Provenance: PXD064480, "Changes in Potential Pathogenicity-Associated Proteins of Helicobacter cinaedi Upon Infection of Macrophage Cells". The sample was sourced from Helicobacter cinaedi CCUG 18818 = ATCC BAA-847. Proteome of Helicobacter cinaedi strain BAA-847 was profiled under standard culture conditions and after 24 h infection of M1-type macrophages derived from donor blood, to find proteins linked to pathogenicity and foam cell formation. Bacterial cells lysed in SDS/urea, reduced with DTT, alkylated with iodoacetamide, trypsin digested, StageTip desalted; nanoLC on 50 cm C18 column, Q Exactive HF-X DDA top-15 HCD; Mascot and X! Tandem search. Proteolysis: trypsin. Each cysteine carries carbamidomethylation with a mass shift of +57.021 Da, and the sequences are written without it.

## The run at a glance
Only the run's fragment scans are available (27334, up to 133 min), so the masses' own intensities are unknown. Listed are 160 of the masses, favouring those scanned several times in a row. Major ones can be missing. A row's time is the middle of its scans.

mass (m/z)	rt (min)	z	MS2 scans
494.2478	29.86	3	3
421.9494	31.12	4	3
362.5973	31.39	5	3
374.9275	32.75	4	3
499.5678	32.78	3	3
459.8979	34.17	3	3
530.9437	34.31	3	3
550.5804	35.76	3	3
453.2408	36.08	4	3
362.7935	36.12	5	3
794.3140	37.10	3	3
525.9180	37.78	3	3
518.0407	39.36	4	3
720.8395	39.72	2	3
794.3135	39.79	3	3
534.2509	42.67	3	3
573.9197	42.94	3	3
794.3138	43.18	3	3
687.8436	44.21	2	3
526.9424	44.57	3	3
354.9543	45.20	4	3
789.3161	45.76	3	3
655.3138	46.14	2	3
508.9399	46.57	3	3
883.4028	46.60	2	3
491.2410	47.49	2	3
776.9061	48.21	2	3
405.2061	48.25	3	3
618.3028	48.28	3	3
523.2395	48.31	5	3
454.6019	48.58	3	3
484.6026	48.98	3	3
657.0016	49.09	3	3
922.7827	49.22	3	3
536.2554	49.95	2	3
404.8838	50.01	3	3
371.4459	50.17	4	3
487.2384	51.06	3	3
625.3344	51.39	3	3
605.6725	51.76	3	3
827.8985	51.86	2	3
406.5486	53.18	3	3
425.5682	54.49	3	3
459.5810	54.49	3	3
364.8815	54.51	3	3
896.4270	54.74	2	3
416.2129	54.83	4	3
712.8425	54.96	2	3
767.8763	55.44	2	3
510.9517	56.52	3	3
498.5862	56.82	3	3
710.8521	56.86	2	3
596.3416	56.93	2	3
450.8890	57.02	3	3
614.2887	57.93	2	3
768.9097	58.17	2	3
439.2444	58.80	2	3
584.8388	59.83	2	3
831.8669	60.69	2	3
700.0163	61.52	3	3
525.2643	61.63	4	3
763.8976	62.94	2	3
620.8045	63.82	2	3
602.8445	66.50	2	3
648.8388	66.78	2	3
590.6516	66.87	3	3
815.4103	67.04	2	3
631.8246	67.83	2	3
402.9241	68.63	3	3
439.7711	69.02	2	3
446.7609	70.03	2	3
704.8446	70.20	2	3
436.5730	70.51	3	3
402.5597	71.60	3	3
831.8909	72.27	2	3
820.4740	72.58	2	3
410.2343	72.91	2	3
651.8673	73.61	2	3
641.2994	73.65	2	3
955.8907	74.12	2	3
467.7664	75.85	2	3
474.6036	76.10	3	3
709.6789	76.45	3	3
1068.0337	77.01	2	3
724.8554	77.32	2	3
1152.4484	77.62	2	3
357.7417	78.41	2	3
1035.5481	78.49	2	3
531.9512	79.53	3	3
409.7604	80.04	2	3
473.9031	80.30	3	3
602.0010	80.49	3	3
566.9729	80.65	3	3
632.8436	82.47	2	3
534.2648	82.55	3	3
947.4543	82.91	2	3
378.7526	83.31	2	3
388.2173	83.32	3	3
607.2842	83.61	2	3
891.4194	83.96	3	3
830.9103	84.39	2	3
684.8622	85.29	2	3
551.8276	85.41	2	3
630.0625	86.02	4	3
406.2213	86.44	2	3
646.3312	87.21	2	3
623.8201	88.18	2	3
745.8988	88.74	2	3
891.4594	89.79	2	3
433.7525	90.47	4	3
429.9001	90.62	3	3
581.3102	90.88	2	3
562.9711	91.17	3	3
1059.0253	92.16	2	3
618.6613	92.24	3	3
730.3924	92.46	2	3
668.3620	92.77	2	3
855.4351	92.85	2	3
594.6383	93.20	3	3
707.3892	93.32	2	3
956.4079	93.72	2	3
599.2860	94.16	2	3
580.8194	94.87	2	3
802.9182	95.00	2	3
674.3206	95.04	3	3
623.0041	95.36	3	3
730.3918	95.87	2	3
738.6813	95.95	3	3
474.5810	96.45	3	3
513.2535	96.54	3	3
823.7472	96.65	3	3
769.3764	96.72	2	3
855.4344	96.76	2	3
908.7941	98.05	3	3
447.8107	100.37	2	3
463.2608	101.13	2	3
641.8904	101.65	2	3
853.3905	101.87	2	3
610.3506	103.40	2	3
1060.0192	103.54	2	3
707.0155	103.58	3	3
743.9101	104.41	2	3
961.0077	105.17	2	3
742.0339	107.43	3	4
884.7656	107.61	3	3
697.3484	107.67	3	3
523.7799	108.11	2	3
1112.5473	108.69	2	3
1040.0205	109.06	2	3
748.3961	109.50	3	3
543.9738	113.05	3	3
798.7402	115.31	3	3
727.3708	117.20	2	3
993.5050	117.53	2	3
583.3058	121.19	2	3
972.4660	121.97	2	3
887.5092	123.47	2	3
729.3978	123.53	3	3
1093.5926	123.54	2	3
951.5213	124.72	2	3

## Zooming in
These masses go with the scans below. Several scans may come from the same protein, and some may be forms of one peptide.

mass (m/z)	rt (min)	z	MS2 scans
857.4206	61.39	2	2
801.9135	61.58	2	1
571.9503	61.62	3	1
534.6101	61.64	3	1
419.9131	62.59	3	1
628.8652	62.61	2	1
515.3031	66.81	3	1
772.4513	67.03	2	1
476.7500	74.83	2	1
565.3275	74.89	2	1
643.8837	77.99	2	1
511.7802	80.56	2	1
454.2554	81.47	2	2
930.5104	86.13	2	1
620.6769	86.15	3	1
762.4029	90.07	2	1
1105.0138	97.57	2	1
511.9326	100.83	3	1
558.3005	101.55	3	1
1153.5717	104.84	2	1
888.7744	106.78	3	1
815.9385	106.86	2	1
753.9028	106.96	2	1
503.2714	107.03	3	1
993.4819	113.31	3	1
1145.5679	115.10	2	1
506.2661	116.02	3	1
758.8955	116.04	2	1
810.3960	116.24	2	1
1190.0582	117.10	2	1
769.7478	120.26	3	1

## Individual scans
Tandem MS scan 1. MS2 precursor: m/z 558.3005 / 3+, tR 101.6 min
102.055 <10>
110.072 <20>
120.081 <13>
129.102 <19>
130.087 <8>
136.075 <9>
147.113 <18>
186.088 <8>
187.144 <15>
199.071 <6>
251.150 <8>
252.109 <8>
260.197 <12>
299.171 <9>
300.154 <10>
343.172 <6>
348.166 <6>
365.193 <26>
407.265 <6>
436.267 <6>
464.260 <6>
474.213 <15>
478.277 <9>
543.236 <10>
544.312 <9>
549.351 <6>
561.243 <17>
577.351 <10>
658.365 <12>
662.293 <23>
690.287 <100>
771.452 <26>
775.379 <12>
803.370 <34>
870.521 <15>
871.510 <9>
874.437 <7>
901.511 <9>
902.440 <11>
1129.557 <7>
Peak identities: 147.113: y1 +K; 407.265: y3 +LF; 658.365: y5 +NH; 771.452: y6 +L; 870.521: y7 +V; 343.172: b3 +RDA; 474.213: b4 +M; 561.243: b5 +S; 690.287: b6 +E; 803.370: b7 +I; 902.440: b8 +V; 1129.557: b10 +LN; 129.102: y1-H2O; 130.087: y1-NH3; 543.236: b5-H2O; 662.293: a6; 775.379: a7; 251.150: internal-HL; 252.109: internal-NH; 365.193: internal-LNH; 464.260: internal-VLNH; 478.277: internal-LNHL; 102.055: immonium E; 110.072: immonium H; 120.081: immonium F
Interpretation: RDAMSEIVLNHLFK 0.98
Source protein: DNA gyrase subunit A (gyrA, A0ABN0BA72)

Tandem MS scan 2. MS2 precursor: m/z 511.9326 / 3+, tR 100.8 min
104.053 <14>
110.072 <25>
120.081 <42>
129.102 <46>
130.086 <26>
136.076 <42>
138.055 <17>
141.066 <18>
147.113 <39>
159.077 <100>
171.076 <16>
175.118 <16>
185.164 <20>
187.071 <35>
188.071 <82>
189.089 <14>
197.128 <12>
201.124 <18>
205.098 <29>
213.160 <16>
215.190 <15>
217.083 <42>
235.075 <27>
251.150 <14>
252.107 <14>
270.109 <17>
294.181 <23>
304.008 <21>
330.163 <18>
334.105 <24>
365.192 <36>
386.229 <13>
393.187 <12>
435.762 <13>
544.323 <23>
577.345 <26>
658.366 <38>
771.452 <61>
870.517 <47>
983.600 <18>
Peak identities: 147.113: y1 +K; 294.181: y2 +F; 544.323: y4 +HL; 658.366: y5 +N; 771.452: y6 +L; 386.229: y6++; 870.517: y7 +V; 435.762: y7++; 983.600: y8 +I; 187.071: b2 +DA; 334.105: b3 +M(+15.99); 129.102: y1-H2O; 130.086: y1-NH3; 270.109: b3-CH4SO; 159.077: a2; 185.164: internal-IV-CO; 189.089: internal-SE-CO; 213.160: internal-IV; 217.083: internal-SE; 235.075: internal-M(+15.99)S; 251.150: internal-HL; 252.107: internal-NH; 330.163: internal-SEI; 365.192: internal-LNH; 104.053: immonium M; 110.072: immonium H; 120.081: immonium F
Interpretation: DAM(+15.99)SEIVLNHLFK with an M+1 precursor 0.99
Source protein: DNA gyrase subunit A (gyrA, A0ABN0BA72)

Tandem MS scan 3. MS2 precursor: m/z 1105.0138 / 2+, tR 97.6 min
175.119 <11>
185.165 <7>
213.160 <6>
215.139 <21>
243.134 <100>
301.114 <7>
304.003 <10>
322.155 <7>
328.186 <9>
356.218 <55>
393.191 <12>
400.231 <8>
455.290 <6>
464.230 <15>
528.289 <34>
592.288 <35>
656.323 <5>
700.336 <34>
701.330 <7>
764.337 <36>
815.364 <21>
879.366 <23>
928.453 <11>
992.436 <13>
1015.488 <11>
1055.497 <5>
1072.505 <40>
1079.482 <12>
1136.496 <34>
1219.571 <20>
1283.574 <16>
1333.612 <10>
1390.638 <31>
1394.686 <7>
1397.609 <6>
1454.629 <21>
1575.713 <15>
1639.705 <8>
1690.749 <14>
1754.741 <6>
Peak identities: 175.119: y1 +R; 322.155: y2 +M(+15.99); 393.191: y3 +A; 464.230: y4 +A; 592.288: y6 +GA; 764.337: y8 +GD; 879.366: y9 +D; 992.436: y10 +I; 1079.482: y11 +S; 1136.496: y12 +G; 1283.574: y13 +F; 1397.609: y14 +N; 1454.629: y15 +G; 1639.705: y17 +GQ; 1754.741: y18 +D; 243.134: b2 +LE; 356.218: b3 +L; 455.290: b4 +V; 400.231: y4-CH4SO; 528.289: y6-CH4SO; 700.336: y8-CH4SO; 815.364: y9-CH4SO; 928.453: y10-CH4SO; 1015.488: y11-CH4SO; 1072.505: y12-CH4SO; 1219.571: y13-CH4SO; 1333.612: y14-CH4SO; 1390.638: y15-CH4SO; 1575.713: y17-CH4SO; 1690.749: y18-CH4SO; 215.139: a2; 185.165: internal-LV-CO; 213.160: internal-LV; 301.114: internal-DGQ; 328.186: internal-LVD
Interpretation: LELVDGQGNFGSIDGDGAAAM(+15.99)R 0.99
Source protein: DNA gyrase subunit A (gyrA, A0ABN0BA72)

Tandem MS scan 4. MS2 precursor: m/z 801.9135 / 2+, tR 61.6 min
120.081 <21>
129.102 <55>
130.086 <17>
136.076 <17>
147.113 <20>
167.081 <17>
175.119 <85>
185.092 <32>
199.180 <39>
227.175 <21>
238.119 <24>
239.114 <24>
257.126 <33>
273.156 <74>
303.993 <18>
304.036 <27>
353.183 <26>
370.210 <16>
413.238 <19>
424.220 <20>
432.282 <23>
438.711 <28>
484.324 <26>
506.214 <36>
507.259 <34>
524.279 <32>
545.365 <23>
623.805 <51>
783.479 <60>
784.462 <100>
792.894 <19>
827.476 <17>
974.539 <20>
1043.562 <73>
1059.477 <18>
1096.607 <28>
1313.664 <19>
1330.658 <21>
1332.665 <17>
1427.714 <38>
Peak identities: 175.119: y1 +R; 506.214: y4 +ESD; 438.711: y7++ +VRD; 623.805: y11++; 227.175: b2 +II; 413.238: b4 +EG; 1096.607: b10; 1427.714: b13 +ESD; 1059.477: y9-NH3; 199.180: a2; 792.894: precursor-NH3++
Interpretation: IIEGIAEVRDESDR with an M+1 precursor 0.90
Source protein: DNA gyrase subunit A (gyrA, A0ABN0BA72)

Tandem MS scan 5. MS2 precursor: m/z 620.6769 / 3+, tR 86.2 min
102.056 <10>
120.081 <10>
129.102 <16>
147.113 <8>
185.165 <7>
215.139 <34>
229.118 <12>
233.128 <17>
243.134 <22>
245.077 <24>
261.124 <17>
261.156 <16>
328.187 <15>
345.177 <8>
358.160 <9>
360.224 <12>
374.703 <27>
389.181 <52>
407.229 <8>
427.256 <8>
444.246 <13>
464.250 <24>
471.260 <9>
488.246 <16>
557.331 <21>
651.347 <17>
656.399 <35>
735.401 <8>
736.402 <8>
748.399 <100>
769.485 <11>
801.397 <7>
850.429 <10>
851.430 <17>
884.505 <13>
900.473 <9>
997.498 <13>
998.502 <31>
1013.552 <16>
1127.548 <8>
Peak identities: 147.113: y1 +K; 261.156: y2 +N; 360.224: y3 +V; 651.347: y5 +YQ; 748.399: y6 +P; 374.703: y6++; 345.177: b3 +TKD; 444.246: b4 +V; 557.331: b5 +I; 656.399: b6 +V; 769.485: b7 +I; 884.505: b8 +D; 1013.552: b9 +E; 129.102: y1-H2O; 471.260: y4-NH3; 229.118: internal-ID; 233.128: internal-PY-CO; 245.077: internal-DE; 261.124: internal-PY; 328.187: internal-DVI; 358.160: internal-IDE; 389.181: internal-PYQ; 427.256: internal-DVIV; 102.056: immonium E
Interpretation: TKDVIVIDEVPYQVNK 0.99
Source protein: DNA gyrase subunit A (gyrA, A0ABN0BA72)

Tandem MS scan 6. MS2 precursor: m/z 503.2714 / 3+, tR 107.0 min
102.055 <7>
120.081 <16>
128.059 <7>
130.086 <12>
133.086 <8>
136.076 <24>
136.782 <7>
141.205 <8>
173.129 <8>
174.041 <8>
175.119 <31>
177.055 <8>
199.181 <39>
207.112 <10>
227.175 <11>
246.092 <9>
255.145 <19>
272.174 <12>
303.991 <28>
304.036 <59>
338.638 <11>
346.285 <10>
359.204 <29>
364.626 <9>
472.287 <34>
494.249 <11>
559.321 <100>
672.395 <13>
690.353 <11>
Peak identities: 175.119: y1 +R; 272.174: y2 +P; 359.204: y3 +S; 472.287: y4 +L; 559.321: y5 +S; 227.175: b2 +IL; 255.145: y2-NH3; 199.181: a2; 246.092: internal-MN; 102.055: immonium E; 136.076: immonium Y
Interpretation: ILYAMNELSLSPR with an M+1 precursor 0.99
Source protein: DNA gyrase subunit A (gyrA, A0ABN0BA72)

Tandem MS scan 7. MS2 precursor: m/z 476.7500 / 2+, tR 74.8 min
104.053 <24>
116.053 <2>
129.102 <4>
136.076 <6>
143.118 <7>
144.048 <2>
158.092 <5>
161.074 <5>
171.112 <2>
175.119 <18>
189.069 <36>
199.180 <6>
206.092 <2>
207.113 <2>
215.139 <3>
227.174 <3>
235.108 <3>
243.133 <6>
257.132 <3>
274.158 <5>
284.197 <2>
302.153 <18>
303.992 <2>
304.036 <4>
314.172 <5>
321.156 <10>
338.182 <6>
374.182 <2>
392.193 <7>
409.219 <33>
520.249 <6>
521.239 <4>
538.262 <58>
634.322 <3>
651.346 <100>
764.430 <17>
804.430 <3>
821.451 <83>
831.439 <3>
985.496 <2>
Peak identities: 175.119: y1 +R; 338.182: y2 +Y; 409.219: y3 +A; 538.262: y4 +E; 651.346: y5 +L; 764.430: y6 +I; 821.451: y7 +G; 189.069: b2 +MG; 302.153: b3 +I; 158.092: y1-NH3; 321.156: y2-NH3; 392.193: y3-NH3; 520.249: y4-H2O; 521.239: y4-NH3; 634.322: y5-NH3; 804.430: y7-NH3; 161.074: a2; 274.158: a3; 143.118: internal-GI-CO; 171.112: internal-GI; 199.180: internal-IL-CO; 207.113: internal-AY-CO; 215.139: internal-LE-CO; 227.174: internal-IL; 235.108: internal-AY; 243.133: internal-LE; 284.197: internal-GIL; 314.172: internal-LEA; 104.053: immonium M; 136.076: immonium Y
Interpretation: MGILEAYR 0.99
Source protein: DNA gyrase subunit A (gyrA, A0ABN0BA72)

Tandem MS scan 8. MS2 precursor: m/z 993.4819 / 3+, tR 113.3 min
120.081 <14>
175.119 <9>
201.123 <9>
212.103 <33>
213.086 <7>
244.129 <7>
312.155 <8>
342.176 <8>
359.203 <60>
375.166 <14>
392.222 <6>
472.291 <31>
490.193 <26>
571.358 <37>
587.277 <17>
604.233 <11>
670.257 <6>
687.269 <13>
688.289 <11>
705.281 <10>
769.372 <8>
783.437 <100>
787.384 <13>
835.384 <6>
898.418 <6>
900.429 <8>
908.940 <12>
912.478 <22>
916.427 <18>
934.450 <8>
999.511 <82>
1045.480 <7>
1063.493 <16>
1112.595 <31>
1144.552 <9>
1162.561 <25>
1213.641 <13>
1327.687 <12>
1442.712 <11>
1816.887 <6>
Peak identities: 175.119: y1 +R; 359.203: y3 +PS; 472.291: y4 +L; 571.358: y5 +V; 783.437: y7 +PD; 392.222: y7++; 912.478: y8 +E; 999.511: y9 +S; 1112.595: y10 +L; 1213.641: y11 +T; 1327.687: y12 +N; 1442.712: y13 +D; 1816.887: y16 +PNY; 908.940: y16++; 787.384: b7; 916.427: b8 +E; 1063.493: b9 +F; 1162.561: b10 +V; 342.176: y3-NH3; 900.429: y16-NH3++; 769.372: b7-H2O; 898.418: b8-H2O; 1045.480: b9-H2O; 1144.552: b10-H2O; 201.123: a2; 212.103: internal-PN; 213.086: internal-PD; 244.129: internal-DK; 312.155: internal-PDV; 375.166: internal-PNY; 490.193: internal-PNYD; 604.233: internal-PNYDN; 705.281: internal-PNYDNT; 120.081: immonium F
Interpretation: DIDKDTVEFVPNYDNTLSEPDVLPSR 0.99
Source protein: DNA gyrase subunit A (gyrA, A0ABN0BA72)

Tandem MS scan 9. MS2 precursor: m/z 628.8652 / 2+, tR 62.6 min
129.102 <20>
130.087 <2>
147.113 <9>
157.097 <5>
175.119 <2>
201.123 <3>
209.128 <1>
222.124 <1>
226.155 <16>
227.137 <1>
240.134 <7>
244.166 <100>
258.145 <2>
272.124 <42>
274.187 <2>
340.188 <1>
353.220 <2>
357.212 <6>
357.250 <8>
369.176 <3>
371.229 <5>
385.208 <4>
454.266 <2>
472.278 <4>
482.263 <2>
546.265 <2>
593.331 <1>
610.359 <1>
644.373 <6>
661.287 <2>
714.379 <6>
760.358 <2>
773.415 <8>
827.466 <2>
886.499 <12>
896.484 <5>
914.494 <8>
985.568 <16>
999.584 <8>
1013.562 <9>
Peak identities: 175.119: y1 +R; 274.187: y2 +V; 644.373: y6; 773.415: y7 +E; 886.499: y8 +I; 999.584: y9 +I; 258.145: b2 +EK; 371.229: b3 +I; 240.134: b2-H2O; 353.220: b3-H2O
Interpretation: EKIIEGIAEVR 0.99
Source protein: DNA gyrase subunit A (gyrA, A0ABN0BA72)

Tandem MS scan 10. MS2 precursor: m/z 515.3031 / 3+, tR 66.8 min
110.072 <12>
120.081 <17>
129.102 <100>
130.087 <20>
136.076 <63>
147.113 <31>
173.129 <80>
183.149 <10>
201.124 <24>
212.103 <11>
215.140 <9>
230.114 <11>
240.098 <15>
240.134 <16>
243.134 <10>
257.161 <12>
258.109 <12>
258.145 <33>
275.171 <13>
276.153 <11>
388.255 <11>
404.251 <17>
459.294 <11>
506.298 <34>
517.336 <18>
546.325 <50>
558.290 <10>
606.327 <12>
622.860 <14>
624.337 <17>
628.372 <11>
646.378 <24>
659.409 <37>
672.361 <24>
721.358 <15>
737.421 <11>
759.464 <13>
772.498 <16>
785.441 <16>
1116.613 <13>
Peak identities: 147.113: y1 +K; 276.153: y2 +E; 404.251: y3 +K; 517.336: y4 +I; 646.378: y5 +E; 759.464: y6 +L; 1116.613: y9 +DEL; 622.860: y10++ +K; 201.124: b2 +SI; 672.361: b6; 785.441: b7 +L; 129.102: y1-H2O; 130.087: y1-NH3; 258.145: y2-H2O; 628.372: y5-H2O; 173.129: a2
Interpretation: SIVKDELLEIKEK 0.99
Source protein: DNA gyrase subunit A (gyrA, A0ABN0BA72)

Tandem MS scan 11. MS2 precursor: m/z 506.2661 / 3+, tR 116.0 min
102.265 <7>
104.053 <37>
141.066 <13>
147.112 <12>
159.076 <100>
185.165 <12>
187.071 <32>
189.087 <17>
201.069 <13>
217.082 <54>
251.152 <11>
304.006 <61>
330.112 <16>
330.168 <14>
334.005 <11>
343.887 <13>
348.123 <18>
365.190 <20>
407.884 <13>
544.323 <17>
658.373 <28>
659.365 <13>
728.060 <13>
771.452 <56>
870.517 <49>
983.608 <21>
Relative to scan 1, the neutral mass is about 156.10 Da lighter. Recurring here: that scan's y1, y5, y6 and y7. Shifted by that mass: that scan's b3 to 187.071 (b2 here).
Peak identities: 147.112: y1 +K; 544.323: y4 +HLF; 658.373: y5 +N; 771.452: y6 +L; 870.517: y7 +V; 983.608: y8 +I; 187.071: b2 +DA; 159.076: a2; 189.087: internal-SE-CO; 217.082: internal-SE; 251.152: internal-HL; 330.112: internal-MSE-H2O; 330.168: internal-SEI; 348.123: internal-MSE; 104.053: immonium M
Interpretation: DAMSEIVLNHLFK 0.99
Source protein: DNA gyrase subunit A (gyrA, A0ABN0BA72)

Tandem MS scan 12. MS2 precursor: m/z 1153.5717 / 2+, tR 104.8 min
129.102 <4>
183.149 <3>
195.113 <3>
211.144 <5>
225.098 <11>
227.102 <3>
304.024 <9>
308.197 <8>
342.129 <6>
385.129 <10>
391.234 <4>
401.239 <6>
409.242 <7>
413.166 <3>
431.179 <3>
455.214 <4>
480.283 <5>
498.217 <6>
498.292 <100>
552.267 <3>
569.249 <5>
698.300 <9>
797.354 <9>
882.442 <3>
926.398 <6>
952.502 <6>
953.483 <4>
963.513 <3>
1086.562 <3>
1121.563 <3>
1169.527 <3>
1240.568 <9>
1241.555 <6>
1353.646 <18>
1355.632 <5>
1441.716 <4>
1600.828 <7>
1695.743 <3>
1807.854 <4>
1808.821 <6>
Peak identities: 431.179: b4; 413.166: b4-H2O; 1121.563: precursor-CH4SO++
Interpretation: IDDSIKESYLDYSM(+15.99)SVIVGR 0.60
Source protein: DNA gyrase subunit A (gyrA, A0ABN0BA72), if the peptide is right

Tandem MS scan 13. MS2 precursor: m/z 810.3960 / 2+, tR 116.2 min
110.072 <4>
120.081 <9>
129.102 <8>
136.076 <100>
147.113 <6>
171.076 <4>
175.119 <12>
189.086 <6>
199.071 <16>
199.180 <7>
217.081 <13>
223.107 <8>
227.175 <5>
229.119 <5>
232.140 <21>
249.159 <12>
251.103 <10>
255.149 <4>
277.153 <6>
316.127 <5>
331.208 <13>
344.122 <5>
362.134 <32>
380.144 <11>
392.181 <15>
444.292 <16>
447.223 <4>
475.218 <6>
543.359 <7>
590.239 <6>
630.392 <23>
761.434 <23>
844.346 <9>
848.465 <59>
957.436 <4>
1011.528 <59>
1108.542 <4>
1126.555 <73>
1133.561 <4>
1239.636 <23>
Peak identities: 175.119: y1 +R; 232.140: y2 +G; 331.208: y3 +V; 444.292: y4 +I; 543.359: y5 +V; 630.392: y6 +S; 761.434: y7 +M; 848.465: y8 +S; 1011.528: y9 +Y; 1126.555: y10 +D; 1239.636: y11 +L; 217.081: b2 +ES; 380.144: b3 +Y; 1108.542: y10-H2O; 199.071: b2-H2O; 362.134: b3-H2O; 475.218: b4-H2O; 590.239: b5-H2O; 189.086: a2; 223.107: internal-SY-CO; 229.119: internal-LD; 249.159: internal-YL-CO; 251.103: internal-SY; 277.153: internal-YL; 392.181: internal-YLD; 136.076: immonium Y
Interpretation: ESYLDYSMSVIVGR with an M+1 precursor 0.99
Source protein: DNA gyrase subunit A (gyrA, A0ABN0BA72)

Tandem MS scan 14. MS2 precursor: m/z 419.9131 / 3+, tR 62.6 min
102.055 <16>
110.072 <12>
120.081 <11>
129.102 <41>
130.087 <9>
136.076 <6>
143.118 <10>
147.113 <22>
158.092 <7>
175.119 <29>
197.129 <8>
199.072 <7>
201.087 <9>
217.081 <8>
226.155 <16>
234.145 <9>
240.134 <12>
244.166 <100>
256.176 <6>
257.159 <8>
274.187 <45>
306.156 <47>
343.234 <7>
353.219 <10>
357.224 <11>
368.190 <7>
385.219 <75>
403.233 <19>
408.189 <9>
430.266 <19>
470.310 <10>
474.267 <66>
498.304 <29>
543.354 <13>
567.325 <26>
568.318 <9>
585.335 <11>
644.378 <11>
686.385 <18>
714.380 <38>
Peak identities: 175.119: y1 +R; 274.187: y2 +V; 403.233: y3 +E; 474.267: y4 +A; 644.378: y6 +GI; 158.092: y1-NH3; 256.176: y2-H2O; 257.159: y2-NH3; 385.219: y3-H2O; 240.134: b2-H2O; 353.219: b3-H2O; 234.145: b4-NH3++; 102.055: a1; 343.234: a3
Interpretation: EKIIEGIAEVR with an M+1 precursor 0.99
Source protein: DNA gyrase subunit A (gyrA, A0ABN0BA72)

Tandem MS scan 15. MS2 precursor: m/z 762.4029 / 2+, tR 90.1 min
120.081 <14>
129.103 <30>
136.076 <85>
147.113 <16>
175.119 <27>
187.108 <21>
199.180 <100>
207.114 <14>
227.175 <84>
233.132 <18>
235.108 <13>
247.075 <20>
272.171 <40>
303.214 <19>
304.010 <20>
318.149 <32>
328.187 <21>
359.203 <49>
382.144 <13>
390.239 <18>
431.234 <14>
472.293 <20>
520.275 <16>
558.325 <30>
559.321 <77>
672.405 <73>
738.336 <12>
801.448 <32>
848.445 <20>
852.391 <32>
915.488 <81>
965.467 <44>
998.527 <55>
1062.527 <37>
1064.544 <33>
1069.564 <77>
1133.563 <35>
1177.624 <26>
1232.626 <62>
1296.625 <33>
Peak identities: 175.119: y1 +R; 272.171: y2 +P; 359.203: y3 +S; 472.293: y4 +L; 559.321: y5 +S; 672.405: y6 +L; 801.448: y7 +E; 915.488: y8 +N; 1062.527: y9 +M(+15.99); 1133.563: y10 +A; 1296.625: y11 +Y; 227.175: b2 +IL; 390.239: b3 +Y; 998.527: y9-CH4SO; 1069.564: y10-CH4SO; 1232.626: y11-CH4SO; 199.180: a2; 207.114: internal-YA-CO; 235.108: internal-YA; 382.144: internal-YAM(+15.99); 136.076: immonium Y
Interpretation: ILYAM(+15.99)NELSLSPR with an M+1 precursor 0.99
Source protein: DNA gyrase subunit A (gyrA, A0ABN0BA72)

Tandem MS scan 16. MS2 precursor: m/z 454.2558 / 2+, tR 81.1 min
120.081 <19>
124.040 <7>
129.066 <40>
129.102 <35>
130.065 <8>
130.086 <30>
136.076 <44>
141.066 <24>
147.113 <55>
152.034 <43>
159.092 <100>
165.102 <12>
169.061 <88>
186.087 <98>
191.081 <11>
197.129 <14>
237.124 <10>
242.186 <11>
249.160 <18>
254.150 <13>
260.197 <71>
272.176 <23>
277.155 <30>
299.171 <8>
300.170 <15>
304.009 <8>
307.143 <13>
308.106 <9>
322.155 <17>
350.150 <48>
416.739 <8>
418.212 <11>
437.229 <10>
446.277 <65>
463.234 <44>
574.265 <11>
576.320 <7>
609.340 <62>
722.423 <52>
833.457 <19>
Peak identities: 147.113: y1 +K; 260.197: y2 +L; 446.277: y3 +W; 609.340: y4 +Y; 722.423: y5 +L; 186.087: b2 +GQ; 299.171: b3 +L; 129.102: y1-H2O; 130.086: y1-NH3; 242.186: y2-H2O; 833.457: y6-NH3; 169.061: b2-NH3; 249.160: internal-LY-CO; 272.176: internal-WL-CO; 277.155: internal-LY; 300.170: internal-WL; 322.155: internal-YW-CO; 350.150: internal-YW; 463.234: internal-LYW; 576.320: internal-LYWL; 136.076: immonium Y; 159.092: immonium W
Interpretation: GQLYWLK 0.99
Source protein: DNA gyrase subunit A (gyrA, A0ABN0BA72)

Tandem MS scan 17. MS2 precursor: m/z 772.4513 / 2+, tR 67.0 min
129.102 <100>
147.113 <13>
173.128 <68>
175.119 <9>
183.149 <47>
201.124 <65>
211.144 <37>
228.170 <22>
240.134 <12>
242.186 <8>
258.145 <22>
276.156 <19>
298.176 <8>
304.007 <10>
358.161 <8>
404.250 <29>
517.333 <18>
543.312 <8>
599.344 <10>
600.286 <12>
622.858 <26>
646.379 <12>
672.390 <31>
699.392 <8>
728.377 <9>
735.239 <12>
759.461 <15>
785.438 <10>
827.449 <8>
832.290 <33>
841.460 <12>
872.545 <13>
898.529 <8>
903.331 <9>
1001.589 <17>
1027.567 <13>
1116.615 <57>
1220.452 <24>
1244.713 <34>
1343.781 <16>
The same neutral mass as scan 10, in a different charge state and at about the same time. Shared peaks include that scan's y1, y2, y3, y4, y5, y6, y9 and y10++.
Peak identities: 147.113: y1 +K; 276.156: y2 +E; 404.250: y3 +K; 517.333: y4 +I; 646.379: y5 +E; 759.461: y6 +L; 872.545: y7 +L; 1001.589: y8 +E; 1116.615: y9 +D; 1244.713: y10 +K; 622.858: y10++; 1343.781: y11 +V; 672.390: y11++; 201.124: b2 +SI; 543.312: b5 +VKD; 785.438: b7 +EL; 898.529: b8 +L; 1027.567: b9 +E; 699.392: b12++ +IKE; 129.102: y1-H2O; 258.145: y2-H2O; 173.128: a2; 228.170: internal-VK; 242.186: internal-IK; 358.161: internal-DEL
Interpretation: SIVKDELLEIKEK 0.99
Source protein: DNA gyrase subunit A (gyrA, A0ABN0BA72)
Probably mixed in: LPISTEAPHCCQM, 2+, precursor 772.34. Ions: 211.144: b2; 735.239: y5; 832.290: y6; 903.331: y7; 1220.452: y10

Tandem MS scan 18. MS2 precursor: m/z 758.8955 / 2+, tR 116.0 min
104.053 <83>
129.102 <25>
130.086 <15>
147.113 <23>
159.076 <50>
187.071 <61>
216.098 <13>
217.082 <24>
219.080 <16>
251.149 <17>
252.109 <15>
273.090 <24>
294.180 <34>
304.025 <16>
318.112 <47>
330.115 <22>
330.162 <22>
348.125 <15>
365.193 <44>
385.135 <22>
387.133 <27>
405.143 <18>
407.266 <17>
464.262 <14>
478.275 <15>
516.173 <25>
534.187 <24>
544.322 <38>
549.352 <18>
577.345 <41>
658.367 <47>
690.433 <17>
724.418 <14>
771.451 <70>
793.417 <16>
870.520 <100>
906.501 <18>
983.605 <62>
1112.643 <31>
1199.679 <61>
The same neutral mass as scan 11, in a different charge state and at about the same time. The peaks in common include that scan's b2, y1, y4, y5, y6, y7 and y8.
Peak identities: 147.113: y1 +K; 294.180: y2 +F; 407.266: y3 +L; 544.322: y4 +H; 658.367: y5 +N; 771.451: y6 +L; 870.520: y7 +V; 983.605: y8 +I; 1112.643: y9 +E; 1199.679: y10 +S; 187.071: b2 +DA; 318.112: b3 +M; 405.143: b4 +S; 534.187: b5 +E; 129.102: y1-H2O; 130.086: y1-NH3; 387.133: b4-H2O; 516.173: b5-H2O; 159.076: a2; 217.082: internal-SE; 219.080: internal-MS; 251.149: internal-HL; 252.109: internal-NH; 348.125: internal-MSE; 365.193: internal-LNH; 464.262: internal-VLNH; 478.275: internal-LNHL; 104.053: immonium M
Interpretation: DAMSEIVLNHLFK 0.99
Source protein: DNA gyrase subunit A (gyrA, A0ABN0BA72)

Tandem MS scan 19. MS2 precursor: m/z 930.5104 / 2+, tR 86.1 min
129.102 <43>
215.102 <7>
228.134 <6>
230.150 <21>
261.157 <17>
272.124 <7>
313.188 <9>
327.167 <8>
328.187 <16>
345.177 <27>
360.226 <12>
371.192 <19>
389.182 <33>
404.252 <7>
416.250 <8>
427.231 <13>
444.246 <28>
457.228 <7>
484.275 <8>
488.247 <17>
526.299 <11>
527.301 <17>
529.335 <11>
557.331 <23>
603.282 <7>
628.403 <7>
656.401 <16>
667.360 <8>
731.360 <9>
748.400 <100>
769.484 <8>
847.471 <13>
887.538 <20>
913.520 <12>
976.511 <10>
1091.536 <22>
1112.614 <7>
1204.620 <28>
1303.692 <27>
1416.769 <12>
The same neutral mass as scan 5, in a different charge state and at about the same time. Recurring here: scan 5's b3, b4, b5, b6, b7, y2, y3 and y6.
Peak identities: 261.157: y2 +NK; 360.226: y3 +V; 748.400: y6 +PYQ; 847.471: y7 +V; 976.511: y8 +E; 1091.536: y9 +D; 1204.620: y10 +I; 1303.692: y11 +V; 1416.769: y12 +I; 230.150: b2 +TK; 345.177: b3 +D; 444.246: b4 +V; 557.331: b5 +I; 656.401: b6 +V; 769.484: b7 +I; 1112.614: b10 +DEV; 129.102: y1-H2O; 327.167: b3-H2O; 416.250: a4; 529.335: a5; 628.403: a6; 215.102: internal-DV; 228.134: internal-QV; 328.187: internal-DVI; 389.182: internal-PYQ; 457.228: internal-VIDE
Interpretation: TKDVIVIDEVPYQVNK 0.99
Source protein: DNA gyrase subunit A (gyrA, A0ABN0BA72)

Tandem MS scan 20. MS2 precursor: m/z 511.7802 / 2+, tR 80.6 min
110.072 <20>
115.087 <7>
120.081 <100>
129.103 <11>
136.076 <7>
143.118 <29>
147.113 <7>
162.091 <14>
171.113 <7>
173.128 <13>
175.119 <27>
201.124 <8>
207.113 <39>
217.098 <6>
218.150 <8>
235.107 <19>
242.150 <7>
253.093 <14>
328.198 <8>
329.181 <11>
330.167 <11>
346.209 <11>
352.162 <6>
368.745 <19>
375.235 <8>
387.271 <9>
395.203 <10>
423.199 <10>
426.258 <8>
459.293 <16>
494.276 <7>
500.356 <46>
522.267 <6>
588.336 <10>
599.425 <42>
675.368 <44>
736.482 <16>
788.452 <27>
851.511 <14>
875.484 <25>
Peak identities: 147.113: y1 +K; 218.150: y2 +A; 346.209: y3 +Q; 459.293: y4 +L; 588.336: y5 +E; 675.368: y6 +S; 788.452: y7 +L; 875.484: y8 +S; 235.107: b2 +FS; 129.103: y1-H2O; 201.124: y2-NH3; 328.198: y3-H2O; 329.181: y3-NH3; 217.098: b2-H2O; 207.113: a2; 242.150: internal-LQ; 330.167: internal-LSE; 120.081: immonium F
Interpretation: FSLSELQAK 0.99
Source protein: DNA gyrase subunit A (gyrA, A0ABN0BA72)

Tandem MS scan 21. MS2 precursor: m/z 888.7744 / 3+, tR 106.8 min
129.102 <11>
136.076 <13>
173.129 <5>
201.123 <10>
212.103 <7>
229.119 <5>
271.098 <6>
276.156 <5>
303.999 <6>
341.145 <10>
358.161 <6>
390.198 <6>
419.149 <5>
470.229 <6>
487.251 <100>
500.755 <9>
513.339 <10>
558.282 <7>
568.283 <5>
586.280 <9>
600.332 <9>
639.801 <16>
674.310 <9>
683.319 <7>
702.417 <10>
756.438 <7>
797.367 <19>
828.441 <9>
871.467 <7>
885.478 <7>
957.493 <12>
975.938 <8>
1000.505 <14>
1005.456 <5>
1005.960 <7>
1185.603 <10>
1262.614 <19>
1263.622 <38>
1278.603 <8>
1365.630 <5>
Peak identities: 276.156: y2 +EK; 390.198: y3 +N; 487.251: y4 +P; 600.332: y5 +I; 828.441: y7 +DL; 957.493: y8 +E; 1185.603: y10 +DI; 756.438: b6; 885.478: b7 +E; 1000.505: b8 +D; 500.755: b8++; 1278.603: b10 +YD; 639.801: b10++; 1365.630: b11 +S; 683.319: b11++; 797.367: b13++ +ID; 975.938: b16++ +IED; 129.102: y1-H2O; 470.229: y4-NH3; 674.310: b11-H2O++; 173.129: internal-SI-CO; 201.123: internal-SI; 212.103: internal-PN; 229.119: internal-ID; 341.145: internal-PNE; 358.161: internal-DIE; 136.076: immonium Y
Interpretation: RKTQIEEDYDSIDIEDLIPNEK with an M+1 precursor 0.99
Source protein: DNA gyrase subunit A (gyrA, A0ABN0BA72)

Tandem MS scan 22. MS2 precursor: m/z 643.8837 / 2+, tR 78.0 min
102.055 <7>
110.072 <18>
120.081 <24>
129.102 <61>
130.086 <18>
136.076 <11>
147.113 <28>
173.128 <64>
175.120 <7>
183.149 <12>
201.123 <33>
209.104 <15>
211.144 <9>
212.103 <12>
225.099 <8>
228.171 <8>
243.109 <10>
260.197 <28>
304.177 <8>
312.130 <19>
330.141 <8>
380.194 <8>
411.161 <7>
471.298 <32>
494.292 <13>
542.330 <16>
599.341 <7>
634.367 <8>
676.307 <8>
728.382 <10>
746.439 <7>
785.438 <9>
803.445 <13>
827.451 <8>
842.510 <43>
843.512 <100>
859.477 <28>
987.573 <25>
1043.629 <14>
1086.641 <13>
Relative to scan 10, the neutral mass is about 257.13 Da lighter. Recurring here: scan 10's b2, b7 and y1. Moved by the same mass, divided by the ion's charge: that scan's y4 to 260.197 (y2 here), y9 to 859.477 (y7 here), y10++ to 494.292 (y8++ here).
Peak identities: 147.113: y1 +K; 260.197: y2 +I; 859.477: y7; 987.573: y8 +K; 494.292: y8++; 1086.641: y9 +V; 201.123: b2 +SI; 785.438: b7; 129.102: y1-H2O; 130.086: y1-NH3; 173.128: a2; 102.055: immonium E
Interpretation: SIVKDELLEIK 0.99
Source protein: DNA gyrase subunit A (gyrA, A0ABN0BA72)

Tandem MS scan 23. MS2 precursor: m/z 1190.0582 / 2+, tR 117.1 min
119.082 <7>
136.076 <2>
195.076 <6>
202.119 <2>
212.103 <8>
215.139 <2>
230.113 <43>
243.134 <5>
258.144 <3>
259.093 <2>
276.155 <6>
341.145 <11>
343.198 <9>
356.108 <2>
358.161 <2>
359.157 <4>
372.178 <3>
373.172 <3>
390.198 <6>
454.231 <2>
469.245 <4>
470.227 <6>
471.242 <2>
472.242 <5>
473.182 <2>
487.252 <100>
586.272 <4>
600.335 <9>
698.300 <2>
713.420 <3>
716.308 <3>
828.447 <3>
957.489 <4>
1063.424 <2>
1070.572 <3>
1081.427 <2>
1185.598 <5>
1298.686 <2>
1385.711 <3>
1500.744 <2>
Peak identities: 276.155: y2 +EK; 390.198: y3 +N; 487.252: y4 +P; 600.335: y5 +I; 713.420: y6 +L; 828.447: y7 +D; 957.489: y8 +E; 1070.572: y9 +I; 1185.598: y10 +D; 1298.686: y11 +I; 1385.711: y12 +S; 1500.744: y13 +D; 230.113: b2 +TQ; 343.198: b3 +I; 472.242: b4 +E; 716.308: b6 +ED; 1081.427: b9 +YDS; 258.144: y2-H2O; 373.172: y3-NH3; 469.245: y4-H2O; 470.227: y4-NH3; 212.103: b2-H2O; 454.231: b4-H2O; 698.300: b6-H2O; 1063.424: b9-H2O; 202.119: a2; 215.139: internal-IE-CO; 243.134: internal-IE; 259.093: internal-EE; 341.145: internal-PNE; 358.161: internal-DIE; 372.178: internal-IEE; 471.242: internal-IDIE; 136.076: immonium Y
Interpretation: TQIEEDYDSIDIEDLIPNEK 0.99
Source protein: DNA gyrase subunit A (gyrA, A0ABN0BA72)

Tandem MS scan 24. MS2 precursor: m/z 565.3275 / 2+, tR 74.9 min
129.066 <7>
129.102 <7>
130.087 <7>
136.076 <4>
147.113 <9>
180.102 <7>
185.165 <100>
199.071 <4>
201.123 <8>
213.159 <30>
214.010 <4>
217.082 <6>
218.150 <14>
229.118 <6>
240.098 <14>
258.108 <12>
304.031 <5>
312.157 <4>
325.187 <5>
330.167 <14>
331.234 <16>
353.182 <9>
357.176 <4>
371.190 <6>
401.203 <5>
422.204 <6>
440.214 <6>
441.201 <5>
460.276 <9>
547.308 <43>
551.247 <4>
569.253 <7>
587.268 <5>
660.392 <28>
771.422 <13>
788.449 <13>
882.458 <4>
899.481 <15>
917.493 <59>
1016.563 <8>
Peak identities: 147.113: y1 +K; 218.150: y2 +A; 331.234: y3 +L; 460.276: y4 +E; 547.308: y5 +S; 660.392: y6 +I; 788.449: y7 +Q; 917.493: y8 +E; 1016.563: y9 +V; 213.159: b2 +LV; 129.102: y1-H2O; 130.087: y1-NH3; 201.123: y2-NH3; 771.422: y7-NH3; 899.481: y8-H2O; 185.165: a2; 199.071: internal-SE-H2O; 217.082: internal-SE; 229.118: internal-VE; 240.098: internal-EQ-H2O; 258.108: internal-EQ; 312.157: internal-ISE-H2O; 330.167: internal-ISE; 353.182: internal-EQI-H2O; 357.176: internal-VEQ; 371.190: internal-EQI; 401.203: internal-SELA
Interpretation: LVEQISELAK 0.99
Source protein: DNA gyrase subunit A (gyrA, A0ABN0BA72)

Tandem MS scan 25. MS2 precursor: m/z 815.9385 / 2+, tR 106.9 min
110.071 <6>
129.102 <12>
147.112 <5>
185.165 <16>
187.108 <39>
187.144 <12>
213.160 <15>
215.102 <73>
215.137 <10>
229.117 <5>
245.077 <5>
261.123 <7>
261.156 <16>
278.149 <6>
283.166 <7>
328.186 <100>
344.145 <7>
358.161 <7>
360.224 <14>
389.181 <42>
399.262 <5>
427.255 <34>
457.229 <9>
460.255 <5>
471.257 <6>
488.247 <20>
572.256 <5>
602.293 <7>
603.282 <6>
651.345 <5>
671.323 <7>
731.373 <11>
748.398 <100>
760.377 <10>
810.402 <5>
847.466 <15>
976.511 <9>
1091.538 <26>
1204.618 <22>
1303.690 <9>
Relative to scan 19, this peptide measures about 229.14 Da lighter. Shared peaks include that scan's y2, y3, y6, y7, y8, y9, y10 and y11. Moved by the same mass: that scan's b4 to 215.102 (b2 here), b5 to 328.186 (b3 here), b6 to 427.255 (b4 here).
Peak identities: 147.112: y1 +K; 261.156: y2 +N; 360.224: y3 +V; 651.345: y5 +YQ; 748.398: y6 +P; 847.466: y7 +V; 976.511: y8 +E; 1091.538: y9 +D; 1204.618: y10 +I; 1303.690: y11 +V; 215.102: b2 +DV; 328.186: b3 +I; 427.255: b4 +V; 129.102: y1-H2O; 471.257: y4-NH3; 731.373: y6-NH3; 187.108: a2; 399.262: a4; 185.165: internal-VI-CO; 213.160: internal-VI; 229.117: internal-ID; 245.077: internal-DE; 261.123: internal-PY; 344.145: internal-DEV; 358.161: internal-IDE; 389.181: internal-PYQ; 457.229: internal-VIDE; 488.247: internal-VPYQ; 602.293: internal-PYQVN
Interpretation: DVIVIDEVPYQVNK 0.99
Source protein: DNA gyrase subunit A (gyrA, A0ABN0BA72)

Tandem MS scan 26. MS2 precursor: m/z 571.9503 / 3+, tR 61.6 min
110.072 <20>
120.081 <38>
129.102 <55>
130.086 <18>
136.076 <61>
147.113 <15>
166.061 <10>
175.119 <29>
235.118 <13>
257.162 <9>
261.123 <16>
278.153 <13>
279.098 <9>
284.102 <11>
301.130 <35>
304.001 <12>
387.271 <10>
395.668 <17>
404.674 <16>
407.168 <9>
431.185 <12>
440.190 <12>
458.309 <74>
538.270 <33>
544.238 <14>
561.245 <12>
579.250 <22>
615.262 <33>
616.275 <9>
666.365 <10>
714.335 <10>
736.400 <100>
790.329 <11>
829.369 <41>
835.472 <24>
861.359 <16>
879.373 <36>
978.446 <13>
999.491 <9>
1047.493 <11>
Peak identities: 175.119: y1 +R; 387.271: y3 +LV; 458.309: y4 +A; 736.400: y6 +YD; 835.472: y7 +V; 301.130: b2 +YH; 404.674: b7++; 879.373: b8 +A; 440.190: b8++; 978.446: b9 +V; 257.162: y2-NH3; 790.329: b7-H2O; 395.668: b7-H2O++; 861.359: b8-H2O; 431.185: b8-H2O++; 235.118: internal-HP; 279.098: internal-YD; 407.168: internal-PHGD; 579.250: internal-PHGDTA; 110.072: immonium H; 136.076: immonium Y
Interpretation: YHPHGDTAVYDALVR 0.99
Source protein: DNA gyrase subunit A (gyrA, A0ABN0BA72)

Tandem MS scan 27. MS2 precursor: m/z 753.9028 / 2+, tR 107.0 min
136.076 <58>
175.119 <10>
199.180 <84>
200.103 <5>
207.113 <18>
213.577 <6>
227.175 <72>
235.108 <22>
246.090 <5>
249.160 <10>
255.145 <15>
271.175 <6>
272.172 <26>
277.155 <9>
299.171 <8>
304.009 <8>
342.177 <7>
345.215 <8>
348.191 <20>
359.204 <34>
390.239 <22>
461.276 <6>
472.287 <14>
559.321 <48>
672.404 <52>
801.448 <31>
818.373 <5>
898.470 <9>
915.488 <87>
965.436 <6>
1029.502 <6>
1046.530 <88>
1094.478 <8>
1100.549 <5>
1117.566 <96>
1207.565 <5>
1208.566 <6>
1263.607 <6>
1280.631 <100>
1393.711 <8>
Peak identities: 175.119: y1 +R; 272.172: y2 +P; 359.204: y3 +S; 472.287: y4 +L; 559.321: y5 +S; 672.404: y6 +L; 801.448: y7 +E; 915.488: y8 +N; 1046.530: y9 +M; 1117.566: y10 +A; 1280.631: y11 +Y; 1393.711: y12 +L; 227.175: b2 +IL; 390.239: b3 +Y; 461.276: b4 +A; 255.145: y2-NH3; 342.177: y3-NH3; 898.470: y8-NH3; 1029.502: y9-NH3; 1100.549: y10-NH3; 1263.607: y11-NH3; 818.373: b7-NH3; 199.180: a2; 207.113: internal-YA-CO; 235.108: internal-YA; 246.090: internal-MN; 249.160: internal-LY-CO; 277.155: internal-LY; 348.191: internal-LYA; 136.076: immonium Y
Interpretation: ILYAMNELSLSPR 0.99
Source protein: DNA gyrase subunit A (gyrA, A0ABN0BA72)

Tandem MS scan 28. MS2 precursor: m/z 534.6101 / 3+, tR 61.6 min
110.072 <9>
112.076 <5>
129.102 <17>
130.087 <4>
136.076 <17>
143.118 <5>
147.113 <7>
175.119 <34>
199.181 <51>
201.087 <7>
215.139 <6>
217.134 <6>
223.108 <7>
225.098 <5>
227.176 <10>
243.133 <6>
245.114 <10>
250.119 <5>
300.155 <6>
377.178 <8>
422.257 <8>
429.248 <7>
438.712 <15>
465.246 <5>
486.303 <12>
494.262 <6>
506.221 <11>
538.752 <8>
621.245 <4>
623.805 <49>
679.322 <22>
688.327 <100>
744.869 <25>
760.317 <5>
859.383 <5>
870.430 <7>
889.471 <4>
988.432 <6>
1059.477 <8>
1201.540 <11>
Peak identities: 175.119: y1 +R; 377.178: y3 +SD; 506.221: y4 +E; 621.245: y5 +D; 438.712: y7++ +VR; 538.752: y9++ +AE; 623.805: y11++ +GI; 688.327: y12++ +E; 744.869: y13++ +I; 227.176: b2 +II; 760.317: y6-NH3; 988.432: y8-NH3; 1059.477: y9-NH3; 679.322: y12-H2O++; 199.181: a2; 201.087: internal-AE; 215.139: internal-IE-CO; 243.133: internal-IE; 300.155: internal-IEG
Interpretation: IIEGIAEVRDESDR 0.99
Source protein: DNA gyrase subunit A (gyrA, A0ABN0BA72)

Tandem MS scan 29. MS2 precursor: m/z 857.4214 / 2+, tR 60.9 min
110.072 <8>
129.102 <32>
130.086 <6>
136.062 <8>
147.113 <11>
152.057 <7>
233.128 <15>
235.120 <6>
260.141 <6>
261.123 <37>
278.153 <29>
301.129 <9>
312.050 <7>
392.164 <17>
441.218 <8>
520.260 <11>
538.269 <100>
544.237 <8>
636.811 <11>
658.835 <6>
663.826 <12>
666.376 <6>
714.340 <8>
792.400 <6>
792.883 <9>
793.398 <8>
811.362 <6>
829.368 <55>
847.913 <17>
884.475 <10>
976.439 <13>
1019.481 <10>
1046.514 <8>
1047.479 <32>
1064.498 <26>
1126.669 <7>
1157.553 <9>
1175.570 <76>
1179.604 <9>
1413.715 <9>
Peak identities: 147.113: y1 +K; 278.153: y2 +M; 441.218: y3 +Y; 538.269: y4 +P; 884.475: y7 +FAK; 792.400: y13++; 544.237: b4; 714.340: b6 +AV; 829.368: b7 +D; 976.439: b8 +F; 1047.479: b9 +A; 1175.570: b10 +K; 636.811: b11++ +P; 129.102: y1-H2O; 130.086: y1-NH3; 260.141: y2-H2O; 261.123: y2-NH3; 520.260: y4-H2O; 811.362: b7-H2O; 1157.553: b10-H2O; 1019.481: a9; 847.913: precursor-H2O++; 392.164: internal-PYM
Interpretation: EREEAVDFAKPYMK with an M+1 precursor 0.90
Source protein: ABC transporter, substrate-binding protein, family 3 (HCCG_01726, A0ABN0BE91)

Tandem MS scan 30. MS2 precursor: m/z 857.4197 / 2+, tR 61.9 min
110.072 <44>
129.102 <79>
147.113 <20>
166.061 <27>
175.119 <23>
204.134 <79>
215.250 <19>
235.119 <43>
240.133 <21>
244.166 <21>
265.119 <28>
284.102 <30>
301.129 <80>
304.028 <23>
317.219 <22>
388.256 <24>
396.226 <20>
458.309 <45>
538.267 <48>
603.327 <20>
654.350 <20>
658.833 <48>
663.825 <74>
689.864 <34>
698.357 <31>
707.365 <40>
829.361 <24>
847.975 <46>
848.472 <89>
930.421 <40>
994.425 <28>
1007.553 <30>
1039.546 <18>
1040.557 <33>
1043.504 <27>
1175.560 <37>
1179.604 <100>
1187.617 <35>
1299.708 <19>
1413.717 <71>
The same neutral mass as scan 26, at another charge and at about the same time. Recurring here: scan 26's b2, y1 and y4.
Peak identities: 175.119: y1 +R; 458.309: y4 +ALV; 1007.553: y9; 1179.604: y11 +GD; 658.833: y12++ +H; 1413.717: y13 +P; 707.365: y13++; 301.129: b2 +YH; 698.357: y13-H2O++; 110.072: immonium H
Interpretation: YHPHGDTAVYDALVR 0.90
Source protein: DNA gyrase subunit A (gyrA, A0ABN0BA72)

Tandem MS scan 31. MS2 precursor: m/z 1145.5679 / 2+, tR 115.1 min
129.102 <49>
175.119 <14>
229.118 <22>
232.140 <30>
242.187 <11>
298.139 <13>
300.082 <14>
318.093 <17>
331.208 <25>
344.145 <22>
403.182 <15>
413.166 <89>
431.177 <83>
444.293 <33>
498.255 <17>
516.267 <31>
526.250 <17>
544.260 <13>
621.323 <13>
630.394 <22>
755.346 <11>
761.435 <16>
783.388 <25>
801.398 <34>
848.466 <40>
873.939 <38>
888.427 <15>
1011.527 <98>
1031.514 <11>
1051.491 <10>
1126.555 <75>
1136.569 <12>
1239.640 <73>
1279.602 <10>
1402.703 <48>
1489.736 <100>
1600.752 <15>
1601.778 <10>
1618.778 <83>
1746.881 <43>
Peak identities: 175.119: y1 +R; 232.140: y2 +G; 331.208: y3 +V; 444.293: y4 +I; 630.394: y6 +SV; 761.435: y7 +M; 848.466: y8 +S; 1011.527: y9 +Y; 1126.555: y10 +D; 1239.640: y11 +L; 1402.703: y12 +Y; 1489.736: y13 +S; 1618.778: y14 +E; 1746.881: y15 +K; 873.939: y15++; 1031.514: y18++ +DSI; 229.118: b2 +ID; 344.145: b3 +D; 431.177: b4 +S; 544.260: b5 +I; 801.398: b7 +KE; 888.427: b8 +S; 1051.491: b9 +Y; 1279.602: b11 +LD; 413.166: b4-H2O; 526.250: b5-H2O; 783.388: b7-H2O; 403.182: a4; 516.267: a5; 1136.569: precursor-H2O++; 242.187: internal-IK; 300.082: internal-DDS-H2O; 318.093: internal-DDS
Interpretation: IDDSIKESYLDYSMSVIVGR 0.99
Source protein: DNA gyrase subunit A (gyrA, A0ABN0BA72)

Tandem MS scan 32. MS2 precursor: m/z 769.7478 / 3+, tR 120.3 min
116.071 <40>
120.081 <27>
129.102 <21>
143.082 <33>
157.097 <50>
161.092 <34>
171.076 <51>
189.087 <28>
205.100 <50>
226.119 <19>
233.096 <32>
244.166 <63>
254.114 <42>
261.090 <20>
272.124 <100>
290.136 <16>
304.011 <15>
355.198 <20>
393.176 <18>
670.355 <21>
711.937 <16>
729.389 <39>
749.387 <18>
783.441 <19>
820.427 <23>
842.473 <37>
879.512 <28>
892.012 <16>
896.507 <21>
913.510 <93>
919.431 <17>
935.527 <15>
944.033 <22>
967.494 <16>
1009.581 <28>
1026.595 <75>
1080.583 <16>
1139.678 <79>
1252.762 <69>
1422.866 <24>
Peak identities: 244.166: y2 +PK; 729.389: y6; 842.473: y7 +I; 913.510: y8 +A; 1026.595: y9 +L; 1139.678: y10 +L; 1252.762: y11 +I; 1422.866: y13 +GI; 711.937: y13++; 879.512: y16++ +STF; 944.033: y17++ +E; 189.087: b2 +ST; 290.136: b3 +T; 129.102: y1-H2O; 355.198: y3-H2O; 935.527: y17-NH3++; 171.076: b2-H2O; 272.124: b3-H2O; 161.092: a2; 205.100: internal-TM-CO; 233.096: internal-TM; 261.090: internal-ME; 393.176: internal-STFG; 120.081: immonium F
Interpretation: STTMESTFGIILLAINNKEPK 0.99
Source protein: DNA gyrase subunit A (gyrA, A0ABN0BA72)

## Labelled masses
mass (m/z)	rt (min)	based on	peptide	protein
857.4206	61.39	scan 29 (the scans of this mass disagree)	EREEAVDFAKPYMK with an M+1 precursor	ABC transporter, substrate-binding protein, family 3 (A0ABN0BE91)
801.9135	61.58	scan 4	IIEGIAEVRDESDR with an M+1 precursor	gyrA
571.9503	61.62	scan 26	YHPHGDTAVYDALVR	gyrA
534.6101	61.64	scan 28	IIEGIAEVRDESDR	gyrA
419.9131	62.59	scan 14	EKIIEGIAEVR with an M+1 precursor	gyrA
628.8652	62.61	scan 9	EKIIEGIAEVR	gyrA
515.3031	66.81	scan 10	SIVKDELLEIKEK	gyrA
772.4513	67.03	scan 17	SIVKDELLEIKEK	gyrA
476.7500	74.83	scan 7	MGILEAYR	gyrA
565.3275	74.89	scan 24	LVEQISELAK	gyrA
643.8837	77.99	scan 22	SIVKDELLEIK	gyrA
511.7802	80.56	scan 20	FSLSELQAK	gyrA
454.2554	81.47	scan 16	GQLYWLK	gyrA
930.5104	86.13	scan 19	TKDVIVIDEVPYQVNK	gyrA
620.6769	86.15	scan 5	TKDVIVIDEVPYQVNK	gyrA
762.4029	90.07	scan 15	ILYAM(+15.99)NELSLSPR with an M+1 precursor	gyrA
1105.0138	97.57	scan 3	LELVDGQGNFGSIDGDGAAAM(+15.99)R	gyrA
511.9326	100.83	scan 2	DAM(+15.99)SEIVLNHLFK with an M+1 precursor	gyrA
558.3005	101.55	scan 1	RDAMSEIVLNHLFK	gyrA
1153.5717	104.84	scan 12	IDDSIKESYLDYSM(+15.99)SVIVGR (uncertain)	gyrA, if the peptide is right
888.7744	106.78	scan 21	RKTQIEEDYDSIDIEDLIPNEK with an M+1 precursor	gyrA
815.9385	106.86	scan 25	DVIVIDEVPYQVNK	gyrA
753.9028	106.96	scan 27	ILYAMNELSLSPR	gyrA
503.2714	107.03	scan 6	ILYAMNELSLSPR with an M+1 precursor	gyrA
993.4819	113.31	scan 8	DIDKDTVEFVPNYDNTLSEPDVLPSR	gyrA
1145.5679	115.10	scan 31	IDDSIKESYLDYSMSVIVGR	gyrA
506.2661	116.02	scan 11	DAMSEIVLNHLFK	gyrA
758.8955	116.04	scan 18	DAMSEIVLNHLFK	gyrA
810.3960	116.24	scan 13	ESYLDYSMSVIVGR with an M+1 precursor	gyrA
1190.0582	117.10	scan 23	TQIEEDYDSIDIEDLIPNEK	gyrA
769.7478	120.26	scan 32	STTMESTFGIILLAINNKEPK	gyrA

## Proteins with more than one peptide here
- Scans 1, 2, 3, 4, 5, 6, 7, 8, 9, 10, 11, 13, 14, 15, 16, 17, 18, 19, 20, 21, 22, 23, 24, 25, 26, 27, 28, 30, 31 and 32: 21 peptides of DNA gyrase subunit A (gyrA, A0ABN0BA72). These scans cover residues 14-33, 49-61, 78-92, 101-122, 138-163, 228-235, 254-269, 272-297, 308-342, 413-421, 465-477, 482-503 and 562-568 of its 824 residues. Scan 12 may belong here too.